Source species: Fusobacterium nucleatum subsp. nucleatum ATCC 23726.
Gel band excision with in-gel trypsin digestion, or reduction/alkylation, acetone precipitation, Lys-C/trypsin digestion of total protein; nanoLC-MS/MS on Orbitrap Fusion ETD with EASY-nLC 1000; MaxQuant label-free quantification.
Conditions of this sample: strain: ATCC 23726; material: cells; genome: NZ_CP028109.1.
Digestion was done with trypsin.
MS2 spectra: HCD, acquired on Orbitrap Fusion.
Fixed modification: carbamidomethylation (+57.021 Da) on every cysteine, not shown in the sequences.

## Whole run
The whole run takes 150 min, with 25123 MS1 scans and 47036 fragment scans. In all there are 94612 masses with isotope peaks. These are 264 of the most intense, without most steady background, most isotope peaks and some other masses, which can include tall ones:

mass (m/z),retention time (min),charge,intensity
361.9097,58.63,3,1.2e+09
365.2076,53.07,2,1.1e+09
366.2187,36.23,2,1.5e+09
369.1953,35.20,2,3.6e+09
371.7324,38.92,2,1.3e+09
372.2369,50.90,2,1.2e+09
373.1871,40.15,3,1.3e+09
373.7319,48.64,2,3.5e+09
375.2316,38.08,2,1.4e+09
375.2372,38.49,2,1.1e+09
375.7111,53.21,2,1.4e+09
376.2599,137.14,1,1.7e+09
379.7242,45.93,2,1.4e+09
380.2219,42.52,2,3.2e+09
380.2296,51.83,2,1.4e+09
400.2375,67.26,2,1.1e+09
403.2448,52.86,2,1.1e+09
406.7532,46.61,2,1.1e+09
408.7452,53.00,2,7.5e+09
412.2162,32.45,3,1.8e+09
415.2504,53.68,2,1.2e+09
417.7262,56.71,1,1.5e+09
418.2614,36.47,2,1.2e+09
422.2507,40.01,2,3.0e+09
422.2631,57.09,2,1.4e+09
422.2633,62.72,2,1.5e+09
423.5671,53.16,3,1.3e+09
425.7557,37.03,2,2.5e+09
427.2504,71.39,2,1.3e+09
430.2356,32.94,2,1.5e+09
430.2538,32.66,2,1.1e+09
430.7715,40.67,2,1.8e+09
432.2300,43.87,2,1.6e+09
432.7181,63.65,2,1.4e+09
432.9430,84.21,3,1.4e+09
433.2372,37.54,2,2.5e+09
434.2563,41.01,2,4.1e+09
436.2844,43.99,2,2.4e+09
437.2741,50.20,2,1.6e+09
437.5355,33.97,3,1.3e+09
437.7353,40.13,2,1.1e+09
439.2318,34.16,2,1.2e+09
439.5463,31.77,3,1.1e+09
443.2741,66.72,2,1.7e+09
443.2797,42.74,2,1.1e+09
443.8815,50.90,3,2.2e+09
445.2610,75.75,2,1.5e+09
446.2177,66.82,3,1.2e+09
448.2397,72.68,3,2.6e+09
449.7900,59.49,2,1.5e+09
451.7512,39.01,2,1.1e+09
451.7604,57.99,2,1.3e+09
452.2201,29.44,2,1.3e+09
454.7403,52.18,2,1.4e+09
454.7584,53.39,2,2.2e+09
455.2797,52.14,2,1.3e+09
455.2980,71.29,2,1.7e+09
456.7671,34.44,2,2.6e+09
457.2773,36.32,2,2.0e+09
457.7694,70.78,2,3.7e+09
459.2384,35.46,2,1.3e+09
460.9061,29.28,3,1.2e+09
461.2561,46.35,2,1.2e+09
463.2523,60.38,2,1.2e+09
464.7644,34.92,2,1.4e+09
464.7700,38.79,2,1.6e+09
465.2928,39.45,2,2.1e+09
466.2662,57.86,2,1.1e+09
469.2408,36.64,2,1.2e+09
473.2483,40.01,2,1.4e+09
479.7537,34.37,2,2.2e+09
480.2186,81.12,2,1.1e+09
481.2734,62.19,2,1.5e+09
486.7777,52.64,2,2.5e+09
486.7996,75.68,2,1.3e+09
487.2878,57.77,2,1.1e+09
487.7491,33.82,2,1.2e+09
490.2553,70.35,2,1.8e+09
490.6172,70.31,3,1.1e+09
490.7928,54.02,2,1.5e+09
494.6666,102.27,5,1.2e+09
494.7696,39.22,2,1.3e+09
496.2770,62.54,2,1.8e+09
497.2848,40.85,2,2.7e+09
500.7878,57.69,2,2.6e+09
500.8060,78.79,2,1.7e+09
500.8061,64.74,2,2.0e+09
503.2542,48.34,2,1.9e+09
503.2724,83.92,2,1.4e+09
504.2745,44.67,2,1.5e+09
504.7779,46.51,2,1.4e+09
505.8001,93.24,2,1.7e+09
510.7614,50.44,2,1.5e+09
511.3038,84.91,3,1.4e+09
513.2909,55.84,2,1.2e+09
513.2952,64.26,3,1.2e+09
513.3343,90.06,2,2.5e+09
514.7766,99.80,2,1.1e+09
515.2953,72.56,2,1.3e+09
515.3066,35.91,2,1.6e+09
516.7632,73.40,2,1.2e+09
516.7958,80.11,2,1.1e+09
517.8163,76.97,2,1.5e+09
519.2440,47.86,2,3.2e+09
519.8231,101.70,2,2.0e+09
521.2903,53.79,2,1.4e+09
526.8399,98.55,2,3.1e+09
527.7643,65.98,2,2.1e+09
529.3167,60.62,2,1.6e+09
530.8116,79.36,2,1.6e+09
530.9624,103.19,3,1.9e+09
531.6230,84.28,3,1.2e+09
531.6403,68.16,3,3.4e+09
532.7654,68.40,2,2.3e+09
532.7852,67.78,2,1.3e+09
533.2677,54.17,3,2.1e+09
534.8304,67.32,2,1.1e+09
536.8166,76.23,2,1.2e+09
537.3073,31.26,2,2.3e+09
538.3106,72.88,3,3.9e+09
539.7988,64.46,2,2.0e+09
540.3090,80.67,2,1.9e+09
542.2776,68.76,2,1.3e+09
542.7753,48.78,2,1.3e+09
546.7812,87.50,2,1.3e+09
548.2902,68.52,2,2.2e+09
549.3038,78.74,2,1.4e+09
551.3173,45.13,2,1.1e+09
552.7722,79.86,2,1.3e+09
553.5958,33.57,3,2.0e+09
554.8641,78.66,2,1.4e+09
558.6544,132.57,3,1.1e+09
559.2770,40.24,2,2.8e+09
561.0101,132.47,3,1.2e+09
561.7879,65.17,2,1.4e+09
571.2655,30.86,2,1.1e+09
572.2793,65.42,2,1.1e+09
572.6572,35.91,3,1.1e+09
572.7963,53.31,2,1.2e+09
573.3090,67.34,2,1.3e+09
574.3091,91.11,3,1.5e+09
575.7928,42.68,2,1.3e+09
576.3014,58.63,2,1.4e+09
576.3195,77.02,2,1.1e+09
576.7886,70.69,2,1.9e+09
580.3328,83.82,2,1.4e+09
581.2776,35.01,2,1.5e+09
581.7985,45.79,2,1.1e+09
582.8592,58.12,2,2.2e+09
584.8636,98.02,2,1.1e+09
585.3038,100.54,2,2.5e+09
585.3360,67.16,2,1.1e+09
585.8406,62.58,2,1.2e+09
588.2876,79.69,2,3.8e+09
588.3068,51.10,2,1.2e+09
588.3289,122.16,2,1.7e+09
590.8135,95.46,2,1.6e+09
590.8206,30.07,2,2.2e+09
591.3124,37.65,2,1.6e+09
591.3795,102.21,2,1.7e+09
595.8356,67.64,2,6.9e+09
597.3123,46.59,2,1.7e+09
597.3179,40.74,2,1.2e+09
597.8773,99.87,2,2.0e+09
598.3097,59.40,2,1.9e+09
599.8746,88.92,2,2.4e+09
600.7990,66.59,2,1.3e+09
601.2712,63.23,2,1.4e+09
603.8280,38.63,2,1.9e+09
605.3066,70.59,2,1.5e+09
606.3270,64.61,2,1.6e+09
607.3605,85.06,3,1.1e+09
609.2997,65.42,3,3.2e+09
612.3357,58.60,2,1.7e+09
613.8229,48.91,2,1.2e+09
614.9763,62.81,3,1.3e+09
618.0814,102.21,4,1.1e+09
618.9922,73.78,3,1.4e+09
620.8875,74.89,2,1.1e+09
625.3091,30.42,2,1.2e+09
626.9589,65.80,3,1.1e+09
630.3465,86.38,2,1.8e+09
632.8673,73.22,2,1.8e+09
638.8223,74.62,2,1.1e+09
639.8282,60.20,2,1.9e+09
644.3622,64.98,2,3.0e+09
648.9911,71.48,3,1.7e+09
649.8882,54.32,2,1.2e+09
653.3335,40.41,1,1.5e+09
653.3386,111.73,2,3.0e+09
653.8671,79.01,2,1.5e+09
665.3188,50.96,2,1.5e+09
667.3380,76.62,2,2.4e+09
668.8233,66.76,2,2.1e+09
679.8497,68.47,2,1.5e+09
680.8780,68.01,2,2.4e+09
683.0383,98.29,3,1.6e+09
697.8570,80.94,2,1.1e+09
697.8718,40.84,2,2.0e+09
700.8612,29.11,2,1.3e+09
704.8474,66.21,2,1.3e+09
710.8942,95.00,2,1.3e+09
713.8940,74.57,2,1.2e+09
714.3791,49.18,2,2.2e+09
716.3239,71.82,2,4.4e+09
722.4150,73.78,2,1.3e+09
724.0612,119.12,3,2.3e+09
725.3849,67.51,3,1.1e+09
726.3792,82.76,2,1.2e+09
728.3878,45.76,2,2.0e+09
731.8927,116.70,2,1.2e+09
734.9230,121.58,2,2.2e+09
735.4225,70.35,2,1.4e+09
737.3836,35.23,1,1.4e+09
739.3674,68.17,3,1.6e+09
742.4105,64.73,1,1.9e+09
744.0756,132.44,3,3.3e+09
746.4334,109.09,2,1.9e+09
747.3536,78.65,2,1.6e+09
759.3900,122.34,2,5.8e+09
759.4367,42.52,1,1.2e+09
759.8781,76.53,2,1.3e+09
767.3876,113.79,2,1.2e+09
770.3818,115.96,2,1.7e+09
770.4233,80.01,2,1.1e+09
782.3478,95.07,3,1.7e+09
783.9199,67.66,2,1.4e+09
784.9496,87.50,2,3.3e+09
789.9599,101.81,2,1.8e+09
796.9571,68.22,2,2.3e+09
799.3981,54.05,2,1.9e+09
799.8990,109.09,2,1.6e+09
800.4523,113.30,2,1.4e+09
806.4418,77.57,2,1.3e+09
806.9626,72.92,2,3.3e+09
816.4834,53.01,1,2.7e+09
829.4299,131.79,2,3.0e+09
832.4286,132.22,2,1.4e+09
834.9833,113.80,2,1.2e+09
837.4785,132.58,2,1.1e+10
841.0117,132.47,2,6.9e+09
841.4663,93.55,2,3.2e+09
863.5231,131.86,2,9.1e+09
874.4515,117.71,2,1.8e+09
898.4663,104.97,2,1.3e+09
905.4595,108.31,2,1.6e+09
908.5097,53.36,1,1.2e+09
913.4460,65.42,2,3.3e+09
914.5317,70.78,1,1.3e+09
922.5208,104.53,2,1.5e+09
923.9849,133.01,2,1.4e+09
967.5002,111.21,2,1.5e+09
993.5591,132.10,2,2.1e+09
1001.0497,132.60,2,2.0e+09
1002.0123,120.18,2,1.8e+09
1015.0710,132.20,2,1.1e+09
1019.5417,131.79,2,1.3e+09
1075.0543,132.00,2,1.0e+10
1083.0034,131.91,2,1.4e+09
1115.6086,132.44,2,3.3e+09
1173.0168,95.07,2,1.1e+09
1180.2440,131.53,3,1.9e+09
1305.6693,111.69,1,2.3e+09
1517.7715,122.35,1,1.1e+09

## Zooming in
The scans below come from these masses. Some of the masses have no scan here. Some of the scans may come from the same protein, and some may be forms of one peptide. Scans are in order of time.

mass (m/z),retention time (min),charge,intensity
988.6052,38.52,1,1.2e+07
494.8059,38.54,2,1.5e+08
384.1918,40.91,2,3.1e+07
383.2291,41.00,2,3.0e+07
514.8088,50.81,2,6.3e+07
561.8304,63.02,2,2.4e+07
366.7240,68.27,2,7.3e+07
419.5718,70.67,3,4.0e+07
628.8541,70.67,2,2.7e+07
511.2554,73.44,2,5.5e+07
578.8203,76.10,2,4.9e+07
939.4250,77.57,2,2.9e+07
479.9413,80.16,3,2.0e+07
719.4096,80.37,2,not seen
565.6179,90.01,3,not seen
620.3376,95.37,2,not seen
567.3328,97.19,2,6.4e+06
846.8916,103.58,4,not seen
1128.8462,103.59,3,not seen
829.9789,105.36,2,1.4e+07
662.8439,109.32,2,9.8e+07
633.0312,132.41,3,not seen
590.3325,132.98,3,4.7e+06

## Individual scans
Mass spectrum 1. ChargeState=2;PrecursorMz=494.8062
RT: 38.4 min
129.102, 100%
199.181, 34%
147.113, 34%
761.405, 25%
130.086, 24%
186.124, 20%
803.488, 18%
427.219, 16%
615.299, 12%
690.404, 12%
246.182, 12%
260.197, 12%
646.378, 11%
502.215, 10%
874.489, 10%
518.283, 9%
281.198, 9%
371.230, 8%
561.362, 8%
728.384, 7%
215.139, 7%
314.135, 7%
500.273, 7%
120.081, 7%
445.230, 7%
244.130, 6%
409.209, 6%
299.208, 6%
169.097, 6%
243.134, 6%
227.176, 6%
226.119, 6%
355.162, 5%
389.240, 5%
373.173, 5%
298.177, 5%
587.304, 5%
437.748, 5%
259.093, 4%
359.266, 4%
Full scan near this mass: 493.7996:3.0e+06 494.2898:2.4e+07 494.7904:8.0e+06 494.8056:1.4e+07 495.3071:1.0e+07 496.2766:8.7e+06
Annotation: 129.102 (y1-H2O); 130.086 (y1-NH3); 147.113 (y1); 169.097 (b2-NH3); 186.124 (b2); 246.182 (y2); 281.198 (b3-H2O); 299.208 (b3); 359.266 (y3); 371.230 (int(KLE)); 445.230 (int(LETT)); 561.362 (y5); 690.404 (y6); 803.488 (y7)
Ranked matches:
  GKLETTIVK - 99%
Another precursor seems to contribute: LLDKEEIK (2+, m/z 494.29): 227.176 (b2); 260.197 (y2); 389.240 (y3); 518.283 (y4); 646.378 (y5); 728.384 (b6); 761.405 (y6); 874.489 (y7)

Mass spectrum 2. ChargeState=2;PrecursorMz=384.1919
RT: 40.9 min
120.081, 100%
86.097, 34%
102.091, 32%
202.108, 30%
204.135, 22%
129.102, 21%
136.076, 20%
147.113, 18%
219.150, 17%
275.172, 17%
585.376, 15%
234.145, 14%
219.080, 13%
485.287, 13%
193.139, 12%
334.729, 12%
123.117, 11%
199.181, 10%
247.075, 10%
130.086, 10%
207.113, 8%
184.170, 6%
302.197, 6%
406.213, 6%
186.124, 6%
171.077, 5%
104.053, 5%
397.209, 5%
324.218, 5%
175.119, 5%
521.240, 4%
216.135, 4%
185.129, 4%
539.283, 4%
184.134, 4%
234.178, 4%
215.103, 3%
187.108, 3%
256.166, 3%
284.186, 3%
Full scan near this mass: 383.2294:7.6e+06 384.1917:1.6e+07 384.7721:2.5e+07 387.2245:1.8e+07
Annotation: 104.053 (M immonium); 120.081 (F immonium); 129.102 (y1-H2O); 130.086 (y1-NH3); 147.113 (y1); 186.124 (y2-H2O); 187.108 (y2-NH3); 204.135 (y2); 219.150 (a2); 275.172 (y3); 406.213 (y4); 521.240 (y5)
Ranked matches:
  FVDMAGK - 99%

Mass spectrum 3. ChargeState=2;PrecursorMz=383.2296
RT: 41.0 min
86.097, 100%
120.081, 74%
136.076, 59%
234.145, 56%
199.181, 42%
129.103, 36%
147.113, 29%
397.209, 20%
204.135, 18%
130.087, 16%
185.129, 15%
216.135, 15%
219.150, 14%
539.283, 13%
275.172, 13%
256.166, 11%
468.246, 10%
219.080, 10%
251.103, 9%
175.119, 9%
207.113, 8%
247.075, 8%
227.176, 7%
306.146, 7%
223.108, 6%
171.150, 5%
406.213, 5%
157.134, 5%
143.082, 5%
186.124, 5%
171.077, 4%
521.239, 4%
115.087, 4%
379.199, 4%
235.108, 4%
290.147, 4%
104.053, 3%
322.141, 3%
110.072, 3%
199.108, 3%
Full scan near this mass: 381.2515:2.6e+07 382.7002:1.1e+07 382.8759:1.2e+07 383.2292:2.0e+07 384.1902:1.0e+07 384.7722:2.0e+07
Annotation: 86.097 (L/I immonium); 115.087 (int(AA-CO)); 129.103 (y1-H2O); 130.087 (y1-NH3); 136.076 (Y immonium); 143.082 (int(AA)); 147.113 (y1); 157.134 (int(LA-CO)); 185.129 (int(LA)); 199.181 (a2); 207.113 (int(AY-CO)); 216.135 (y2-H2O); 223.108 (int(YS-CO)); 227.176 (b2); 234.145 (y2); 235.108 (int(AY)); 251.103 (int(YS)); 256.166 (int(LAA)); 306.146 (int(AAY)); 322.141 (int(AYS)); 379.199 (y3-H2O); 397.209 (y3); 468.246 (y4); 539.283 (y5)
Ranked matches:
  LLAAYSK - 99%

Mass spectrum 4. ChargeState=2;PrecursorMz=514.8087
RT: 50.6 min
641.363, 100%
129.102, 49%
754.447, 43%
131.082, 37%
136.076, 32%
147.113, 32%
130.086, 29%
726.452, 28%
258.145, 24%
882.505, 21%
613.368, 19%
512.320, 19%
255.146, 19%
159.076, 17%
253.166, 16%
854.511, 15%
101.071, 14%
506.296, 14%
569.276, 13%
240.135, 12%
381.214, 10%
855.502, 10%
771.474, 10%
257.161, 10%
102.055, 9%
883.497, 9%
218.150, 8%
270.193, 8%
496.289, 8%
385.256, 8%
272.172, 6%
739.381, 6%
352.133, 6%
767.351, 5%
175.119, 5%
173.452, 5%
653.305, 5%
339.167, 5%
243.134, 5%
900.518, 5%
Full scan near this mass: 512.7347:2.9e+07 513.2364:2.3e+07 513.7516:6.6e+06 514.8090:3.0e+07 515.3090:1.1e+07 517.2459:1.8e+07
Annotation: 101.071 (Q immonium); 102.055 (E immonium); 129.102 (y1-H2O); 130.086 (y1-NH3); 147.113 (y1); 243.134 (int(IE)); 253.166 (b2-NH3); 257.161 (y2-H2O); 258.145 (y2-NH3); 270.193 (b2); 506.296 (precursor-NH3++); 512.320 (b4); 613.368 (a5); 641.363 (b5); 726.452 (a6); 754.447 (b6); 854.511 (a7); 882.505 (b7)
Ranked matches:
  LRIEELQK - 99%

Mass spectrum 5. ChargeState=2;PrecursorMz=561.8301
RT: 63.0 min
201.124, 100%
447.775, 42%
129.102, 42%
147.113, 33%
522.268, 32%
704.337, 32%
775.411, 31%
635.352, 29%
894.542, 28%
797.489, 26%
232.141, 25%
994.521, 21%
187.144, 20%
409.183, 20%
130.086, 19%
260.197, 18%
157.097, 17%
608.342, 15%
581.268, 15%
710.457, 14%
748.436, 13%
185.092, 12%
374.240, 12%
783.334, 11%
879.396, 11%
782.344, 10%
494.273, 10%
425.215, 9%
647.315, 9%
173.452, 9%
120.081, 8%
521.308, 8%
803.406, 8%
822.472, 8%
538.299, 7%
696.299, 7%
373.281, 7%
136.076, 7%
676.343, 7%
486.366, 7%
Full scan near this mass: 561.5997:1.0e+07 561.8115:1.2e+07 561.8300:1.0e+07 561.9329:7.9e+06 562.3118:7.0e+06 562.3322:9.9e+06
Annotation: 129.102 (y1-H2O); 130.086 (y1-NH3); 147.113 (y1); 201.124 (a2); 260.197 (y2); 373.281 (y3); 409.183 (int(PSSH)); 425.215 (int(SSHI)); 447.775 (y8++); 486.366 (y4); 522.268 (int(PSSHI)); 635.352 (int(PSSHII)); 710.457 (y6); 797.489 (y7); 894.542 (y8)
Ranked matches:
  DIPSSHIILK - 99%

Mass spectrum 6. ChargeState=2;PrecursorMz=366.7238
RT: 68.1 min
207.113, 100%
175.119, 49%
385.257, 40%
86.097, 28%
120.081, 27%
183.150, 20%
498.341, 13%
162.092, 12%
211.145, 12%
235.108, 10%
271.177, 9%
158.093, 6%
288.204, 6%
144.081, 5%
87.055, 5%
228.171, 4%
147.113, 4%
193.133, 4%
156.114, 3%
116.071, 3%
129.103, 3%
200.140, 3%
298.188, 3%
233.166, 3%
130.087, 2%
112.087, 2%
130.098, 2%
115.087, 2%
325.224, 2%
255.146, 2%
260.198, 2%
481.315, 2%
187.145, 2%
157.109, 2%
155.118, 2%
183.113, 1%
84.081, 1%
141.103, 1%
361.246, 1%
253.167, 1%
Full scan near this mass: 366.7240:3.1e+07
Annotation: nothing assigned
Ranked matches: no peptide assigned

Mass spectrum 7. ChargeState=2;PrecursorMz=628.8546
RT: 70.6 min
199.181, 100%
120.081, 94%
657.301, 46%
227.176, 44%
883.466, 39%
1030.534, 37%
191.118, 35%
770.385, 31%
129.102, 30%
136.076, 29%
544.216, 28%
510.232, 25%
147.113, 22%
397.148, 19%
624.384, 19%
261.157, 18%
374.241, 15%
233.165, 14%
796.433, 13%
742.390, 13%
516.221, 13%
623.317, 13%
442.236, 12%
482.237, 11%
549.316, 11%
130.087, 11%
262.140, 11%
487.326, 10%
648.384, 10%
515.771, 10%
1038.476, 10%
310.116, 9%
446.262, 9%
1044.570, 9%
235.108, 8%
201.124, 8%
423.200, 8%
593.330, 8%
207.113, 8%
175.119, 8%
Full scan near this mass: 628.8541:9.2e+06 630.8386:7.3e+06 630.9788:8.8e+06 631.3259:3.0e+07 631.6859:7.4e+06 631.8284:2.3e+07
Annotation: 120.081 (F immonium); 129.102 (y1-H2O); 130.087 (y1-NH3); 147.113 (y1); 199.181 (a2); 207.113 (int(FS-CO)); 227.176 (b2); 235.108 (int(FS)); 261.157 (y2); 310.116 (int(GDH)); 374.241 (b3); 397.148 (int(SGDH)); 423.200 (int(GDHI)); 442.236 (b8++); 487.326 (y4); 515.771 (y9++); 624.384 (y5); 742.390 (a7); 770.385 (b7); 796.433 (y7); 883.466 (b8); 1030.534 (y9)
Ranked matches:
  ILFSGDHILNK - 99%

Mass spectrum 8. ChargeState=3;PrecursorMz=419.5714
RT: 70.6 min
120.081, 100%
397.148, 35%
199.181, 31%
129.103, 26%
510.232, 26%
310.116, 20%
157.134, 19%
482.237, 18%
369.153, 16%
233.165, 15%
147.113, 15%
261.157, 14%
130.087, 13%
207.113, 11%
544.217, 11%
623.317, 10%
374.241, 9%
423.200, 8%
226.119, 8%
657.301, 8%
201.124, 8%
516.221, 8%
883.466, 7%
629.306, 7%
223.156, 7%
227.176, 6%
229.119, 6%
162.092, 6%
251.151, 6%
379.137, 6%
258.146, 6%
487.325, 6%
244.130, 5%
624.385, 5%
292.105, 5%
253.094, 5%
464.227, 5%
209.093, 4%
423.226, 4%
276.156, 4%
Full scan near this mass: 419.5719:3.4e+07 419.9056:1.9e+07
Same neutral mass as scan 7, in a different charge state and at about the same time. Recurring here: that scan's b2, b3, b8, y1, y2, y4 and y5.
Annotation: 120.081 (F immonium); 129.103 (y1-H2O); 130.087 (y1-NH3); 147.113 (y1); 199.181 (a2); 227.176 (b2); 244.130 (y2-NH3); 261.157 (y2); 310.116 (int(GDH)); 374.241 (b3); 397.148 (int(SGDH)); 423.200 (int(GDHI)); 487.325 (y4); 624.385 (y5); 883.466 (b8)
Ranked matches:
  ILFSGDHILNK - 99%

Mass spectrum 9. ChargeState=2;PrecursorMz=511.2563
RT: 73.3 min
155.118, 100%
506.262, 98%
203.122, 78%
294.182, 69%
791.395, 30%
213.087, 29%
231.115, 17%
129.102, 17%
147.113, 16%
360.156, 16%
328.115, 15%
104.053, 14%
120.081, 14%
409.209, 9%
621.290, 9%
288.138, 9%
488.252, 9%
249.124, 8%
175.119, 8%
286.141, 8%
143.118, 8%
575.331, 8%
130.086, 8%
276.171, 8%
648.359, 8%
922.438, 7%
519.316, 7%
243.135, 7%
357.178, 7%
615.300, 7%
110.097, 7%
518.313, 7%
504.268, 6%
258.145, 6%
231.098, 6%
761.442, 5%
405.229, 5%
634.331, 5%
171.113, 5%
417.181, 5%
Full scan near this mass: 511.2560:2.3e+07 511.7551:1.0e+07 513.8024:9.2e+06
Annotation: 104.053 (M immonium); 120.081 (F immonium); 129.102 (y1-H2O); 130.086 (y1-NH3); 143.118 (int(GI-CO)); 147.113 (y1); 171.113 (int(GI)); 203.122 (a2); 213.087 (int(DP)); 231.115 (b2); 276.171 (y2-H2O); 286.141 (int(GID)); 288.138 (b3); 294.182 (y2); 328.115 (int(DPD)); 360.156 (int(PDF)); 409.209 (y3); 417.181 (int(MGID)); 488.252 (y4-H2O); 506.262 (y4); 621.290 (y5); 791.395 (y7); 922.438 (y8)
Ranked matches:
  VMGIDPDFK - 99%

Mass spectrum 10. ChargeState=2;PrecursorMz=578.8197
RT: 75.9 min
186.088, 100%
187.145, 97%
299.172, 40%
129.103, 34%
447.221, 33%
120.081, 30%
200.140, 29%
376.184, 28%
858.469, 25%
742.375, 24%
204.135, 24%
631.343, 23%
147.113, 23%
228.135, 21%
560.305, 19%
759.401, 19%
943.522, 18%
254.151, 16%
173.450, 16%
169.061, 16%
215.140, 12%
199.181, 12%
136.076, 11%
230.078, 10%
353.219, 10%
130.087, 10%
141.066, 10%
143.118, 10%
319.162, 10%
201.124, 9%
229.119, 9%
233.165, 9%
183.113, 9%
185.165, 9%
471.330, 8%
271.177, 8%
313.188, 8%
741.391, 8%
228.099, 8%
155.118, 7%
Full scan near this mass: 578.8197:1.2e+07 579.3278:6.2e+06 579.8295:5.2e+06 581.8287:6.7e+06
Annotation: 129.103 (y1-H2O); 130.087 (y1-NH3); 147.113 (y1); 169.061 (b2-NH3); 186.088 (b2); 200.140 (int(NI-CO)); 204.135 (y2); 228.135 (int(NI)); 230.078 (int(GDG)); 271.177 (a3); 299.172 (b3); 313.188 (int(QAL)); 319.162 (y3); 376.184 (y4); 447.221 (y5); 560.305 (y6); 631.343 (y7); 741.391 (y8-H2O); 742.375 (y8-NH3); 759.401 (y8); 858.469 (y9)
Ranked matches:
  ANIVQALAGDGK - 99%

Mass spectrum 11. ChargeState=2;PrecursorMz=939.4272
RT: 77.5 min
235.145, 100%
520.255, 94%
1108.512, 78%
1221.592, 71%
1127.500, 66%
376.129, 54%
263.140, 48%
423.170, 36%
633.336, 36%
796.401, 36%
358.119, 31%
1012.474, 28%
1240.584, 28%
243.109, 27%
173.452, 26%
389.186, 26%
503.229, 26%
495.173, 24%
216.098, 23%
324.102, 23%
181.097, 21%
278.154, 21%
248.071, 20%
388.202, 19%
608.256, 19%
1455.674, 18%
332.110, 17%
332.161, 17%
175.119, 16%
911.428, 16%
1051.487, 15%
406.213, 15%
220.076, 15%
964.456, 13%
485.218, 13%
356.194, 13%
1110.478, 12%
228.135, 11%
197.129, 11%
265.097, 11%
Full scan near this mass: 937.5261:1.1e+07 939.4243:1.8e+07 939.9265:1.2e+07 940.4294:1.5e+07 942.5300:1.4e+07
Annotation: 216.098 (int(SQ)); 220.076 (int(CS-CO)); 235.145 (a2); 243.109 (int(NQ)); 248.071 (int(CS)); 263.140 (b2); 278.154 (y2); 324.102 (int(YC)); 332.110 (int(DTD)); 356.194 (int(INQ)); 358.119 (int(CSQ-H2O)); 376.129 (int(CSQ)); 388.202 (y3-H2O); 389.186 (y3-NH3); 406.213 (y3); 423.170 (b3); 495.173 (int(DTDY)); 503.229 (y4-NH3); 520.255 (y4); 633.336 (y5); 796.401 (y6); 911.428 (y7); 1012.474 (y8); 1110.478 (y9-NH3); 1127.500 (y9); 1240.584 (y10); 1455.674 (y12)
Ranked matches:
  VYCSQIDTDYINQMK - 99%
Another precursor seems to contribute: AGVDDSILGSTTEVTEER (2+, m/z 939.95): 175.119 (y1); 228.135 (b3); 964.456 (y8); 1051.487 (y9); 1108.512 (y10); 1221.592 (y11)

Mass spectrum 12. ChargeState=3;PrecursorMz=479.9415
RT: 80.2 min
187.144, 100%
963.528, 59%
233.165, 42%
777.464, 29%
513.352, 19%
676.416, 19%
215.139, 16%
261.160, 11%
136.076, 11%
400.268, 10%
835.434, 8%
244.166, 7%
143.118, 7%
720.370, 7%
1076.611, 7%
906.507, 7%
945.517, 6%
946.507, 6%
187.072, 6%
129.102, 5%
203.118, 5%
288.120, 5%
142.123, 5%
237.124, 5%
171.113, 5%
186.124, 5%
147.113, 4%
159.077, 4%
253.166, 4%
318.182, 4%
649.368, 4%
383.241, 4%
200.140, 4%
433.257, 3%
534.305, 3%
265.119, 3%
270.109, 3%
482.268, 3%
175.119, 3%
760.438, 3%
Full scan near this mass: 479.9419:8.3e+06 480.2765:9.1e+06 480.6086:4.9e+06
Annotation: 129.102 (y1-H2O); 136.076 (Y immonium); 143.118 (int(LG-CO)); 147.113 (y1); 159.077 (int(GE-CO)); 171.113 (int(LG)); 187.072 (int(GE)); 187.144 (a2); 215.139 (b2); 233.165 (int(LF-CO)); 237.124 (int(TY-CO)); 244.166 (y2); 261.160 (int(LF)); 265.119 (int(TY)); 270.109 (int(GET-H2O)); 288.120 (int(GET)); 318.182 (int(FLG)); 383.241 (y3-NH3); 400.268 (y3); 433.257 (int(YIR)); 482.268 (y8++); 513.352 (y4); 534.305 (int(TYIR)); 676.416 (y5); 760.438 (y6-NH3); 777.464 (y6); 906.507 (y7); 945.517 (y8-H2O); 946.507 (y8-NH3); 963.528 (y8); 1076.611 (y9)
Ranked matches:
  TLFLGETYIRPK - 99%

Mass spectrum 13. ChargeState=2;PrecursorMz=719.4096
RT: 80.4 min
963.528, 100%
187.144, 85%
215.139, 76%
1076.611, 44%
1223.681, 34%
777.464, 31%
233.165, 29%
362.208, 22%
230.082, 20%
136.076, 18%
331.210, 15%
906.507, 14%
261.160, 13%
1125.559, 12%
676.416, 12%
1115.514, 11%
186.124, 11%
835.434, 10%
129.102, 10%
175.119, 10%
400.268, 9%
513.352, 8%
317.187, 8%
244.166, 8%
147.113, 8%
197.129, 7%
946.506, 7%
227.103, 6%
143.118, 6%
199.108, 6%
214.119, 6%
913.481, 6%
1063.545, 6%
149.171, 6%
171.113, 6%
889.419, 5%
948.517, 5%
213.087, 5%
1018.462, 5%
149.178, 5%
The same neutral mass as scan 12, at another charge and at about the same time. Shared peaks include that scan's y2, y3, y4, y5, y6, y7, y8 and y9.
Annotation: 129.102 (y1-H2O); 136.076 (Y immonium); 143.118 (int(LG-CO)); 147.113 (y1); 171.113 (int(LG)); 187.144 (a2); 197.129 (b2-H2O); 215.139 (b2); 233.165 (int(LF-CO)); 244.166 (y2); 261.160 (int(LF)); 362.208 (b3); 400.268 (y3); 513.352 (y4); 676.416 (y5); 777.464 (y6); 906.507 (y7); 946.506 (y8-NH3); 963.528 (y8); 1076.611 (y9); 1223.681 (y10)
Ranked matches:
  TLFLGETYIRPK - 99%
Another precursor seems to contribute: QLNQKLEALPEEQWDGVR (3+, m/z 718.37): 175.119 (y1); 331.210 (y3); 889.419 (y7); 1018.462 (y8); 1115.514 (y9)

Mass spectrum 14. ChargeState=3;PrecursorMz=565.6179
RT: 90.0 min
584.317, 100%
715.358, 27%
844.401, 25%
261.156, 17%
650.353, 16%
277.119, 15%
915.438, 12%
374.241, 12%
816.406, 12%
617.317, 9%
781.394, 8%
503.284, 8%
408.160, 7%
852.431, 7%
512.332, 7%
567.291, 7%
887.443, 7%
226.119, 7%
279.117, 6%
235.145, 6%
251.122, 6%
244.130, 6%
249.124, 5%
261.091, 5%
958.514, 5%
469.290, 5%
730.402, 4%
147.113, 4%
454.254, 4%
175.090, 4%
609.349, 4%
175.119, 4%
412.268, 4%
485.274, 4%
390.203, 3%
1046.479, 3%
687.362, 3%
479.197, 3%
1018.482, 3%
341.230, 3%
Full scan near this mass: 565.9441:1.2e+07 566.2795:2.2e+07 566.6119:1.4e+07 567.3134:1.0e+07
Annotation: 175.119 (y1); 235.145 (a2); 454.254 (y4); 617.317 (y5); 730.402 (y6); 958.514 (y8)
Ranked matches:
  VYNMEVDIIYAAHR selected as M+1 - 70%
  VYNM[Oxidation]DVNIIYAAHR - 20%
Another sequence also explains some of the peaks.
Another precursor seems to contribute: RIAAGDMEAMFELNK (3+, m/z 565.95): 147.113 (y1); 261.156 (y2); 341.230 (b3); 374.241 (y3); 412.268 (b4); 469.290 (b5); 503.284 (y4); 584.317 (b6); 650.353 (y5); 715.358 (b7); 781.394 (y6); 844.401 (b8); 852.431 (y7); 915.438 (b9); 1046.479 (b10)

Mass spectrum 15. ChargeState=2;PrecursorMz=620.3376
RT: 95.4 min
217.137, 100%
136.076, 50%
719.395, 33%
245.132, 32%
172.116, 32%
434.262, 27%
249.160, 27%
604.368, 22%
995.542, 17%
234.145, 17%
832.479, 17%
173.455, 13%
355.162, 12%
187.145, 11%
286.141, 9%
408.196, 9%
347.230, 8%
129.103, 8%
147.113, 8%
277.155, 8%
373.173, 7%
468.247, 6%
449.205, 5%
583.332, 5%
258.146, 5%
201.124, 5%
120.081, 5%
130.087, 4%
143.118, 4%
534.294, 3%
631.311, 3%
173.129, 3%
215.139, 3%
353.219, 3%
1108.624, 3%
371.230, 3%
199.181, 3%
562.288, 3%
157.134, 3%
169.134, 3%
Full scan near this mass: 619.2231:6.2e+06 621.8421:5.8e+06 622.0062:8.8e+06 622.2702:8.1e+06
Annotation: 129.103 (y1-H2O); 130.087 (y1-NH3); 136.076 (Y immonium); 147.113 (y1); 173.129 (int(IS-CO)); 201.124 (int(IS)); 217.137 (a2); 234.145 (y2); 245.132 (b2); 249.160 (int(LY-CO)); 258.146 (int(GIS)); 277.155 (int(LY)); 286.141 (int(IDG)); 347.230 (y3); 371.230 (int(GISL)); 373.173 (int(DGIS)); 408.196 (b3); 434.262 (y4); 449.205 (int(YIDG)); 604.368 (y6); 719.395 (y7); 832.479 (y8); 995.542 (y9); 1108.624 (y10)
Ranked matches:
  MLYIDGISLSK - 99%

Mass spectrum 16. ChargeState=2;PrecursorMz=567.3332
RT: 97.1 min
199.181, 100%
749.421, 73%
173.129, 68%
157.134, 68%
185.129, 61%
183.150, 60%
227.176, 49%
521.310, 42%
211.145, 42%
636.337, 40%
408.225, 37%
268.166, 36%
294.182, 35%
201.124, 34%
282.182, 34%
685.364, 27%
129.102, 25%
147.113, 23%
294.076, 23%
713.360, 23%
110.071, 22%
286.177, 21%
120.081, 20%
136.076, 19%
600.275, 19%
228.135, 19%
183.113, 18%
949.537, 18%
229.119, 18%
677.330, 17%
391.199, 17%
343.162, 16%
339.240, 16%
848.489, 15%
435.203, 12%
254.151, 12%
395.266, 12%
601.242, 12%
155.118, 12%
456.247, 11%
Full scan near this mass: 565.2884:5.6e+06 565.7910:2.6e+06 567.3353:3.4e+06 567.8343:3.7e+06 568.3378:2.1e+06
Annotation: 120.081 (F immonium); 129.102 (y1-H2O); 147.113 (y1); 157.134 (a2); 173.129 (int(TV-CO)); 183.113 (int(TV-H2O)); 185.129 (b2); 201.124 (int(TV)); 228.135 (int(LN)); 229.119 (int(LD)); 268.166 (b3-H2O); 286.177 (b3); 294.182 (y2); 343.162 (int(DLN)); 391.199 (y3-NH3); 408.225 (y3); 456.247 (int(LDLN)); 521.310 (y4); 636.337 (y5); 749.421 (y6); 848.489 (y7); 949.537 (y8)
Ranked matches:
  LATVLDLNFK - 99%

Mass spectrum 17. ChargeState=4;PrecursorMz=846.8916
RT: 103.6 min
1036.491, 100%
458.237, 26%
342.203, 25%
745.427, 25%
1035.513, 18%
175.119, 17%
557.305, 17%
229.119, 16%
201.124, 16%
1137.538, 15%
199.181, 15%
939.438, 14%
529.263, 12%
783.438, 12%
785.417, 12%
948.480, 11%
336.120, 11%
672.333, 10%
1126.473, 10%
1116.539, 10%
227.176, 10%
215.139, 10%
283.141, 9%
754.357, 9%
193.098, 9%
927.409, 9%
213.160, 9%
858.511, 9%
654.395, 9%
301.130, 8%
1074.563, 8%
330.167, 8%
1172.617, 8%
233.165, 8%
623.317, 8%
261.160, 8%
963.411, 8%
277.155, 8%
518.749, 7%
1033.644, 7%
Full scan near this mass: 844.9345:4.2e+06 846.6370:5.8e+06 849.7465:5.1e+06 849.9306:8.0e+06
Annotation: 175.119 (y1); 283.141 (int(PGQ)); 336.120 (int(GDY)); 518.749 (y9++); 529.263 (b5); 623.317 (y5); 754.357 (y6); 939.438 (y8); 963.411 (b9); 1036.491 (y9); 1126.473 (b10); 1137.538 (y10)
Ranked matches:
  DGDKIDFGDYHFEVVDLSGHTPGQMGIYDR selected as M+1 - 90%

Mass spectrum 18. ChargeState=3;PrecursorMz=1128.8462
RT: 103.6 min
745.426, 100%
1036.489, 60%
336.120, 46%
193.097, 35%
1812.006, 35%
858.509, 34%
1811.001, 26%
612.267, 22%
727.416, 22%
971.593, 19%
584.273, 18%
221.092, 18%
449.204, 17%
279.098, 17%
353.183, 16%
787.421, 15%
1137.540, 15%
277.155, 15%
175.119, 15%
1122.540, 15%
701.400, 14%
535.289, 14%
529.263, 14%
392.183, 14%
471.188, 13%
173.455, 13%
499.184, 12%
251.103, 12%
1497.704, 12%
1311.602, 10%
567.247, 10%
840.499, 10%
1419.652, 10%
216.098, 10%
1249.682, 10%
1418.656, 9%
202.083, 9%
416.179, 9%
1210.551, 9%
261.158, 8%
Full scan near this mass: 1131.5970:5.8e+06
Annotation: 175.119 (y1); 416.179 (b4); 529.263 (b5); 1036.489 (y9); 1137.540 (y10); 1418.656 (y13); 1419.652 (y13 iso1)
Ranked matches:
  DGDKIDFGDYHFEVVDLSGHTPGQMGIYDR selected as M+1 - 60%
  other - 40%

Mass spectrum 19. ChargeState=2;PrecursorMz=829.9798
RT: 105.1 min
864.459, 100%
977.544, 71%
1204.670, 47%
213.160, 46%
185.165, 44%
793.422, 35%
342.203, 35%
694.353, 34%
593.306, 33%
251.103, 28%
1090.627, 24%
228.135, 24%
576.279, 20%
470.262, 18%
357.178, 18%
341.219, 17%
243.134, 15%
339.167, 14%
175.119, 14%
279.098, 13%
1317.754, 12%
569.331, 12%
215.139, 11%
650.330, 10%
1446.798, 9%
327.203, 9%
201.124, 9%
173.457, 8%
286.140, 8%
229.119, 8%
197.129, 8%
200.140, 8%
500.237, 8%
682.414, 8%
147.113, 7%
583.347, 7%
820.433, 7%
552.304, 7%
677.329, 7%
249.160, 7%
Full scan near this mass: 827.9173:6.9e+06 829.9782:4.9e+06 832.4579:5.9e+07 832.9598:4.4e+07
Annotation: 175.119 (y1); 185.165 (a2); 200.140 (int(IN-CO)); 201.124 (int(VT)); 213.160 (b2); 215.139 (int(IE-CO)); 228.135 (int(IN)); 243.134 (int(IE)); 339.167 (int(EIN-H2O)); 341.219 (int(INL)); 342.203 (b3); 357.178 (int(EIN)); 470.262 (int(IEIN)); 552.304 (b5-NH3); 569.331 (b5); 576.279 (y5-NH3); 593.306 (y5); 677.329 (y6-NH3); 682.414 (b6); 694.353 (y6); 793.422 (y7); 864.459 (y8); 977.544 (y9); 1090.627 (y10); 1204.670 (y11); 1317.754 (y12); 1446.798 (y13)
Ranked matches:
  VIEINLIAVTPGTYR - 99%

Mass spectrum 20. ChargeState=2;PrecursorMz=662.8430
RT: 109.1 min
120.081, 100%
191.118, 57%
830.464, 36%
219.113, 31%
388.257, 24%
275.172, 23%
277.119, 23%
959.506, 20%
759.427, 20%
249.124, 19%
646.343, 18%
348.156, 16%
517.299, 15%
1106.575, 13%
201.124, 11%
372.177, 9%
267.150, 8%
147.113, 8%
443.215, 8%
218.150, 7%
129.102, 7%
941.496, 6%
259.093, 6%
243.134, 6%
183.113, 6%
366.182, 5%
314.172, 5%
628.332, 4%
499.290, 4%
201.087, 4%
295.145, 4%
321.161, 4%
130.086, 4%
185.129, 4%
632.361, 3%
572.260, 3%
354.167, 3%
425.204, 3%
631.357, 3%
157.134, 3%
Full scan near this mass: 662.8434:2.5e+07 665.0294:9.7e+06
Annotation: 120.081 (F immonium); 129.102 (y1-H2O); 130.086 (y1-NH3); 147.113 (y1); 157.134 (int(AL-CO)); 185.129 (int(AL)); 191.118 (a2); 201.087 (int(EA)); 201.124 (y2-NH3); 218.150 (y2); 219.113 (b2); 243.134 (int(LE)); 249.124 (int(FE-CO)); 259.093 (int(EE)); 267.150 (int(FF-CO)); 275.172 (y3); 277.119 (int(FE)); 295.145 (int(FF)); 314.172 (int(EAL)); 348.156 (int(FEA)); 354.167 (int(LEE-H2O)); 366.182 (b3); 372.177 (int(LEE)); 388.257 (y4); 443.215 (int(EALE)); 499.290 (y5-H2O); 517.299 (y5); 628.332 (y6-H2O); 646.343 (y6); 759.427 (y7); 830.464 (y8); 941.496 (y9-H2O); 959.506 (y9); 1106.575 (y10)
Ranked matches:
  AFFEALEELGAK - 99%

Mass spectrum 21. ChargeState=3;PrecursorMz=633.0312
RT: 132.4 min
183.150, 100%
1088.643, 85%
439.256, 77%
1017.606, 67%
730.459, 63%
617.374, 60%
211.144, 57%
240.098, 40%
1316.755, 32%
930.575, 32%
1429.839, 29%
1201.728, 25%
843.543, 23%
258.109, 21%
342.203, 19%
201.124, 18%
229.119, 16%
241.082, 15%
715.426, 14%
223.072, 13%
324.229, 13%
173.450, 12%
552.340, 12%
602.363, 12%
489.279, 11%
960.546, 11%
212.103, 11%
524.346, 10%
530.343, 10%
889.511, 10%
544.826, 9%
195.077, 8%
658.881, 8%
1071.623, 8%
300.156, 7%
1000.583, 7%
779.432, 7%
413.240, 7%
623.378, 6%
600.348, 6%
Annotation: 183.150 (int(PI-CO)); 201.124 (int(SI)); 211.144 (int(PI)); 229.119 (int(LD)); 240.098 (b2-H2O); 241.082 (b2-NH3); 258.109 (b2); 300.156 (int(DIA)); 324.229 (int(PIL)); 342.203 (int(ILD)); 413.240 (int(LDIA)); 439.256 (int(PILD)); 530.343 (y4); 544.826 (y10++); 552.340 (int(PILDI)); 600.348 (y5-NH3); 617.374 (y5); 623.378 (int(PILDIA)); 658.881 (y12++); 715.426 (y13++); 730.459 (y6); 843.543 (y7); 930.575 (y8); 1000.583 (y9-NH3); 1017.606 (y9); 1071.623 (y10-NH3); 1088.643 (y10); 1201.728 (y11); 1316.755 (y12); 1429.839 (y13)
Ranked matches:
  EQPILDIASSIISNLRK - 99%

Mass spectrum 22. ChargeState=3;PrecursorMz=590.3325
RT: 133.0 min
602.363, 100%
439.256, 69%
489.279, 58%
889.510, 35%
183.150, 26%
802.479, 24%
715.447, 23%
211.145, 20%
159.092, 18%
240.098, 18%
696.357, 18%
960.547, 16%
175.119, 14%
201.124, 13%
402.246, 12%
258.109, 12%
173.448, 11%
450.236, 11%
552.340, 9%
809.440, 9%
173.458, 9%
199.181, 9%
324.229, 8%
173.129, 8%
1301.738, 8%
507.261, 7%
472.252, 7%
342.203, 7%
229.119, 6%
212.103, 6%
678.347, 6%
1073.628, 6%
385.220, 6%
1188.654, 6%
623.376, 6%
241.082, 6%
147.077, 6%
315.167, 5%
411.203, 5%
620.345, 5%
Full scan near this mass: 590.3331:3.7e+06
Compared with scan 21, this peptide measures about 128.10 Da lighter. The peaks in common include that scan's b2. Shifted by that mass: scan 21's y4 to 402.246 (y3 here), y5 to 489.279 (y4 here), y6 to 602.363 (y5 here), y7 to 715.447 (y6 here), y8 to 802.479 (y7 here).
Annotation: 173.129 (int(SI-CO)); 175.119 (y1); 183.150 (int(PI-CO)); 201.124 (int(SI)); 211.145 (int(PI)); 229.119 (int(LD)); 240.098 (b2-H2O); 241.082 (b2-NH3); 258.109 (b2); 315.167 (int(ISN)); 324.229 (int(PIL)); 342.203 (int(ILD)); 385.220 (y3-NH3); 402.246 (y3); 439.256 (int(PILD)); 450.236 (b4-H2O); 472.252 (y4-NH3); 489.279 (y4); 552.340 (int(PILDI)); 602.363 (y5); 623.376 (int(PILDIA)); 678.347 (b6-H2O); 696.357 (b6); 715.447 (y6); 802.479 (y7); 809.440 (b7); 889.510 (y8); 960.547 (y9); 1073.628 (y10); 1188.654 (y11); 1301.738 (y12)
Ranked matches:
  EQPILDIASSIISNLR - 99%

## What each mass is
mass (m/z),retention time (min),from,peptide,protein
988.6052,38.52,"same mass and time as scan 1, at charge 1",GKLETTIVK,Metallo-beta-lactamase domain protein (D5REV3)
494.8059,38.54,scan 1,GKLETTIVK,Metallo-beta-lactamase domain protein (D5REV3)
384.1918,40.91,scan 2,FVDMAGK,Alpha-2-macroglobulin family protein (D5RAI8)
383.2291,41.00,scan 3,LLAAYSK,Alpha-2-macroglobulin family protein (D5RAI8)
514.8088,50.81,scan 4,LRIEELQK,Metallo-beta-lactamase domain protein (D5REV3)
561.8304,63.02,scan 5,DIPSSHIILK,rqcH
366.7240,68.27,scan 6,unknown,-
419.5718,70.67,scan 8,ILFSGDHILNK,Metallo-beta-lactamase domain protein (D5REV3)
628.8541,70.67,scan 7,ILFSGDHILNK,Metallo-beta-lactamase domain protein (D5REV3)
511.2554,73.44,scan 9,VMGIDPDFK,Metallo-beta-lactamase domain protein (D5REV3)
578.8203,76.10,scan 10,ANIVQALAGDGK,Alpha-2-macroglobulin family protein (D5RAI8)
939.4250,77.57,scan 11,VYCSQIDTDYINQMK,Metallo-beta-lactamase domain protein (D5REV3)
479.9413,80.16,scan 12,TLFLGETYIRPK,rqcH
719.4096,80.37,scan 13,TLFLGETYIRPK,rqcH
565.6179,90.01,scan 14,VYNMEVDIIYAAHR selected as M+1 (uncertain),"Metallo-beta-lactamase domain protein (D5REV3), if the peptide is right"
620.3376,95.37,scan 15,MLYIDGISLSK,rqcH
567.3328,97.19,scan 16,LATVLDLNFK,rqcH
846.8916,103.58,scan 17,DGDKIDFGDYHFEVVDLSGHTPGQMGIYDR selected as M+1,Metallo-beta-lactamase domain protein (D5REV3)
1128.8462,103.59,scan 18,DGDKIDFGDYHFEVVDLSGHTPGQMGIYDR selected as M+1 (uncertain),"Metallo-beta-lactamase domain protein (D5REV3), if the peptide is right"
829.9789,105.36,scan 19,VIEINLIAVTPGTYR,Alpha-2-macroglobulin family protein (D5RAI8)
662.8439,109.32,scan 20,AFFEALEELGAK,Metallo-beta-lactamase domain protein (D5REV3)
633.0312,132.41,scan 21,EQPILDIASSIISNLRK,rqcH
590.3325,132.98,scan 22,EQPILDIASSIISNLR,rqcH

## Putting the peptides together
- Scans 1, 4, 7, 8, 9, 11, 17 and 20: 7 peptides of Metallo-beta-lactamase domain protein (HMPREF0397_1738, D5REV3). These scans cover residues 50-61, 91-105, 119-127, 141-179, 183-193 and 240-247 of its 326 residues. Scans 14 and 18 may belong here too.
- Scans 2, 3, 10 and 19: 4 peptides of Alpha-2-macroglobulin family protein (HMPREF0397_0223, D5RAI8). These scans cover residues 1304-1310, 1378-1389, 1469-1475 and 1577-1591 of its 1618 residues.
- Scans 5, 12, 13, 15, 16, 21 and 22: 6 peptides of Rqc2 homolog RqcH (rqcH, D5RAU6). These scans cover residues 1-11, 63-79, 152-163, 229-238 and 465-474 of its 541 residues.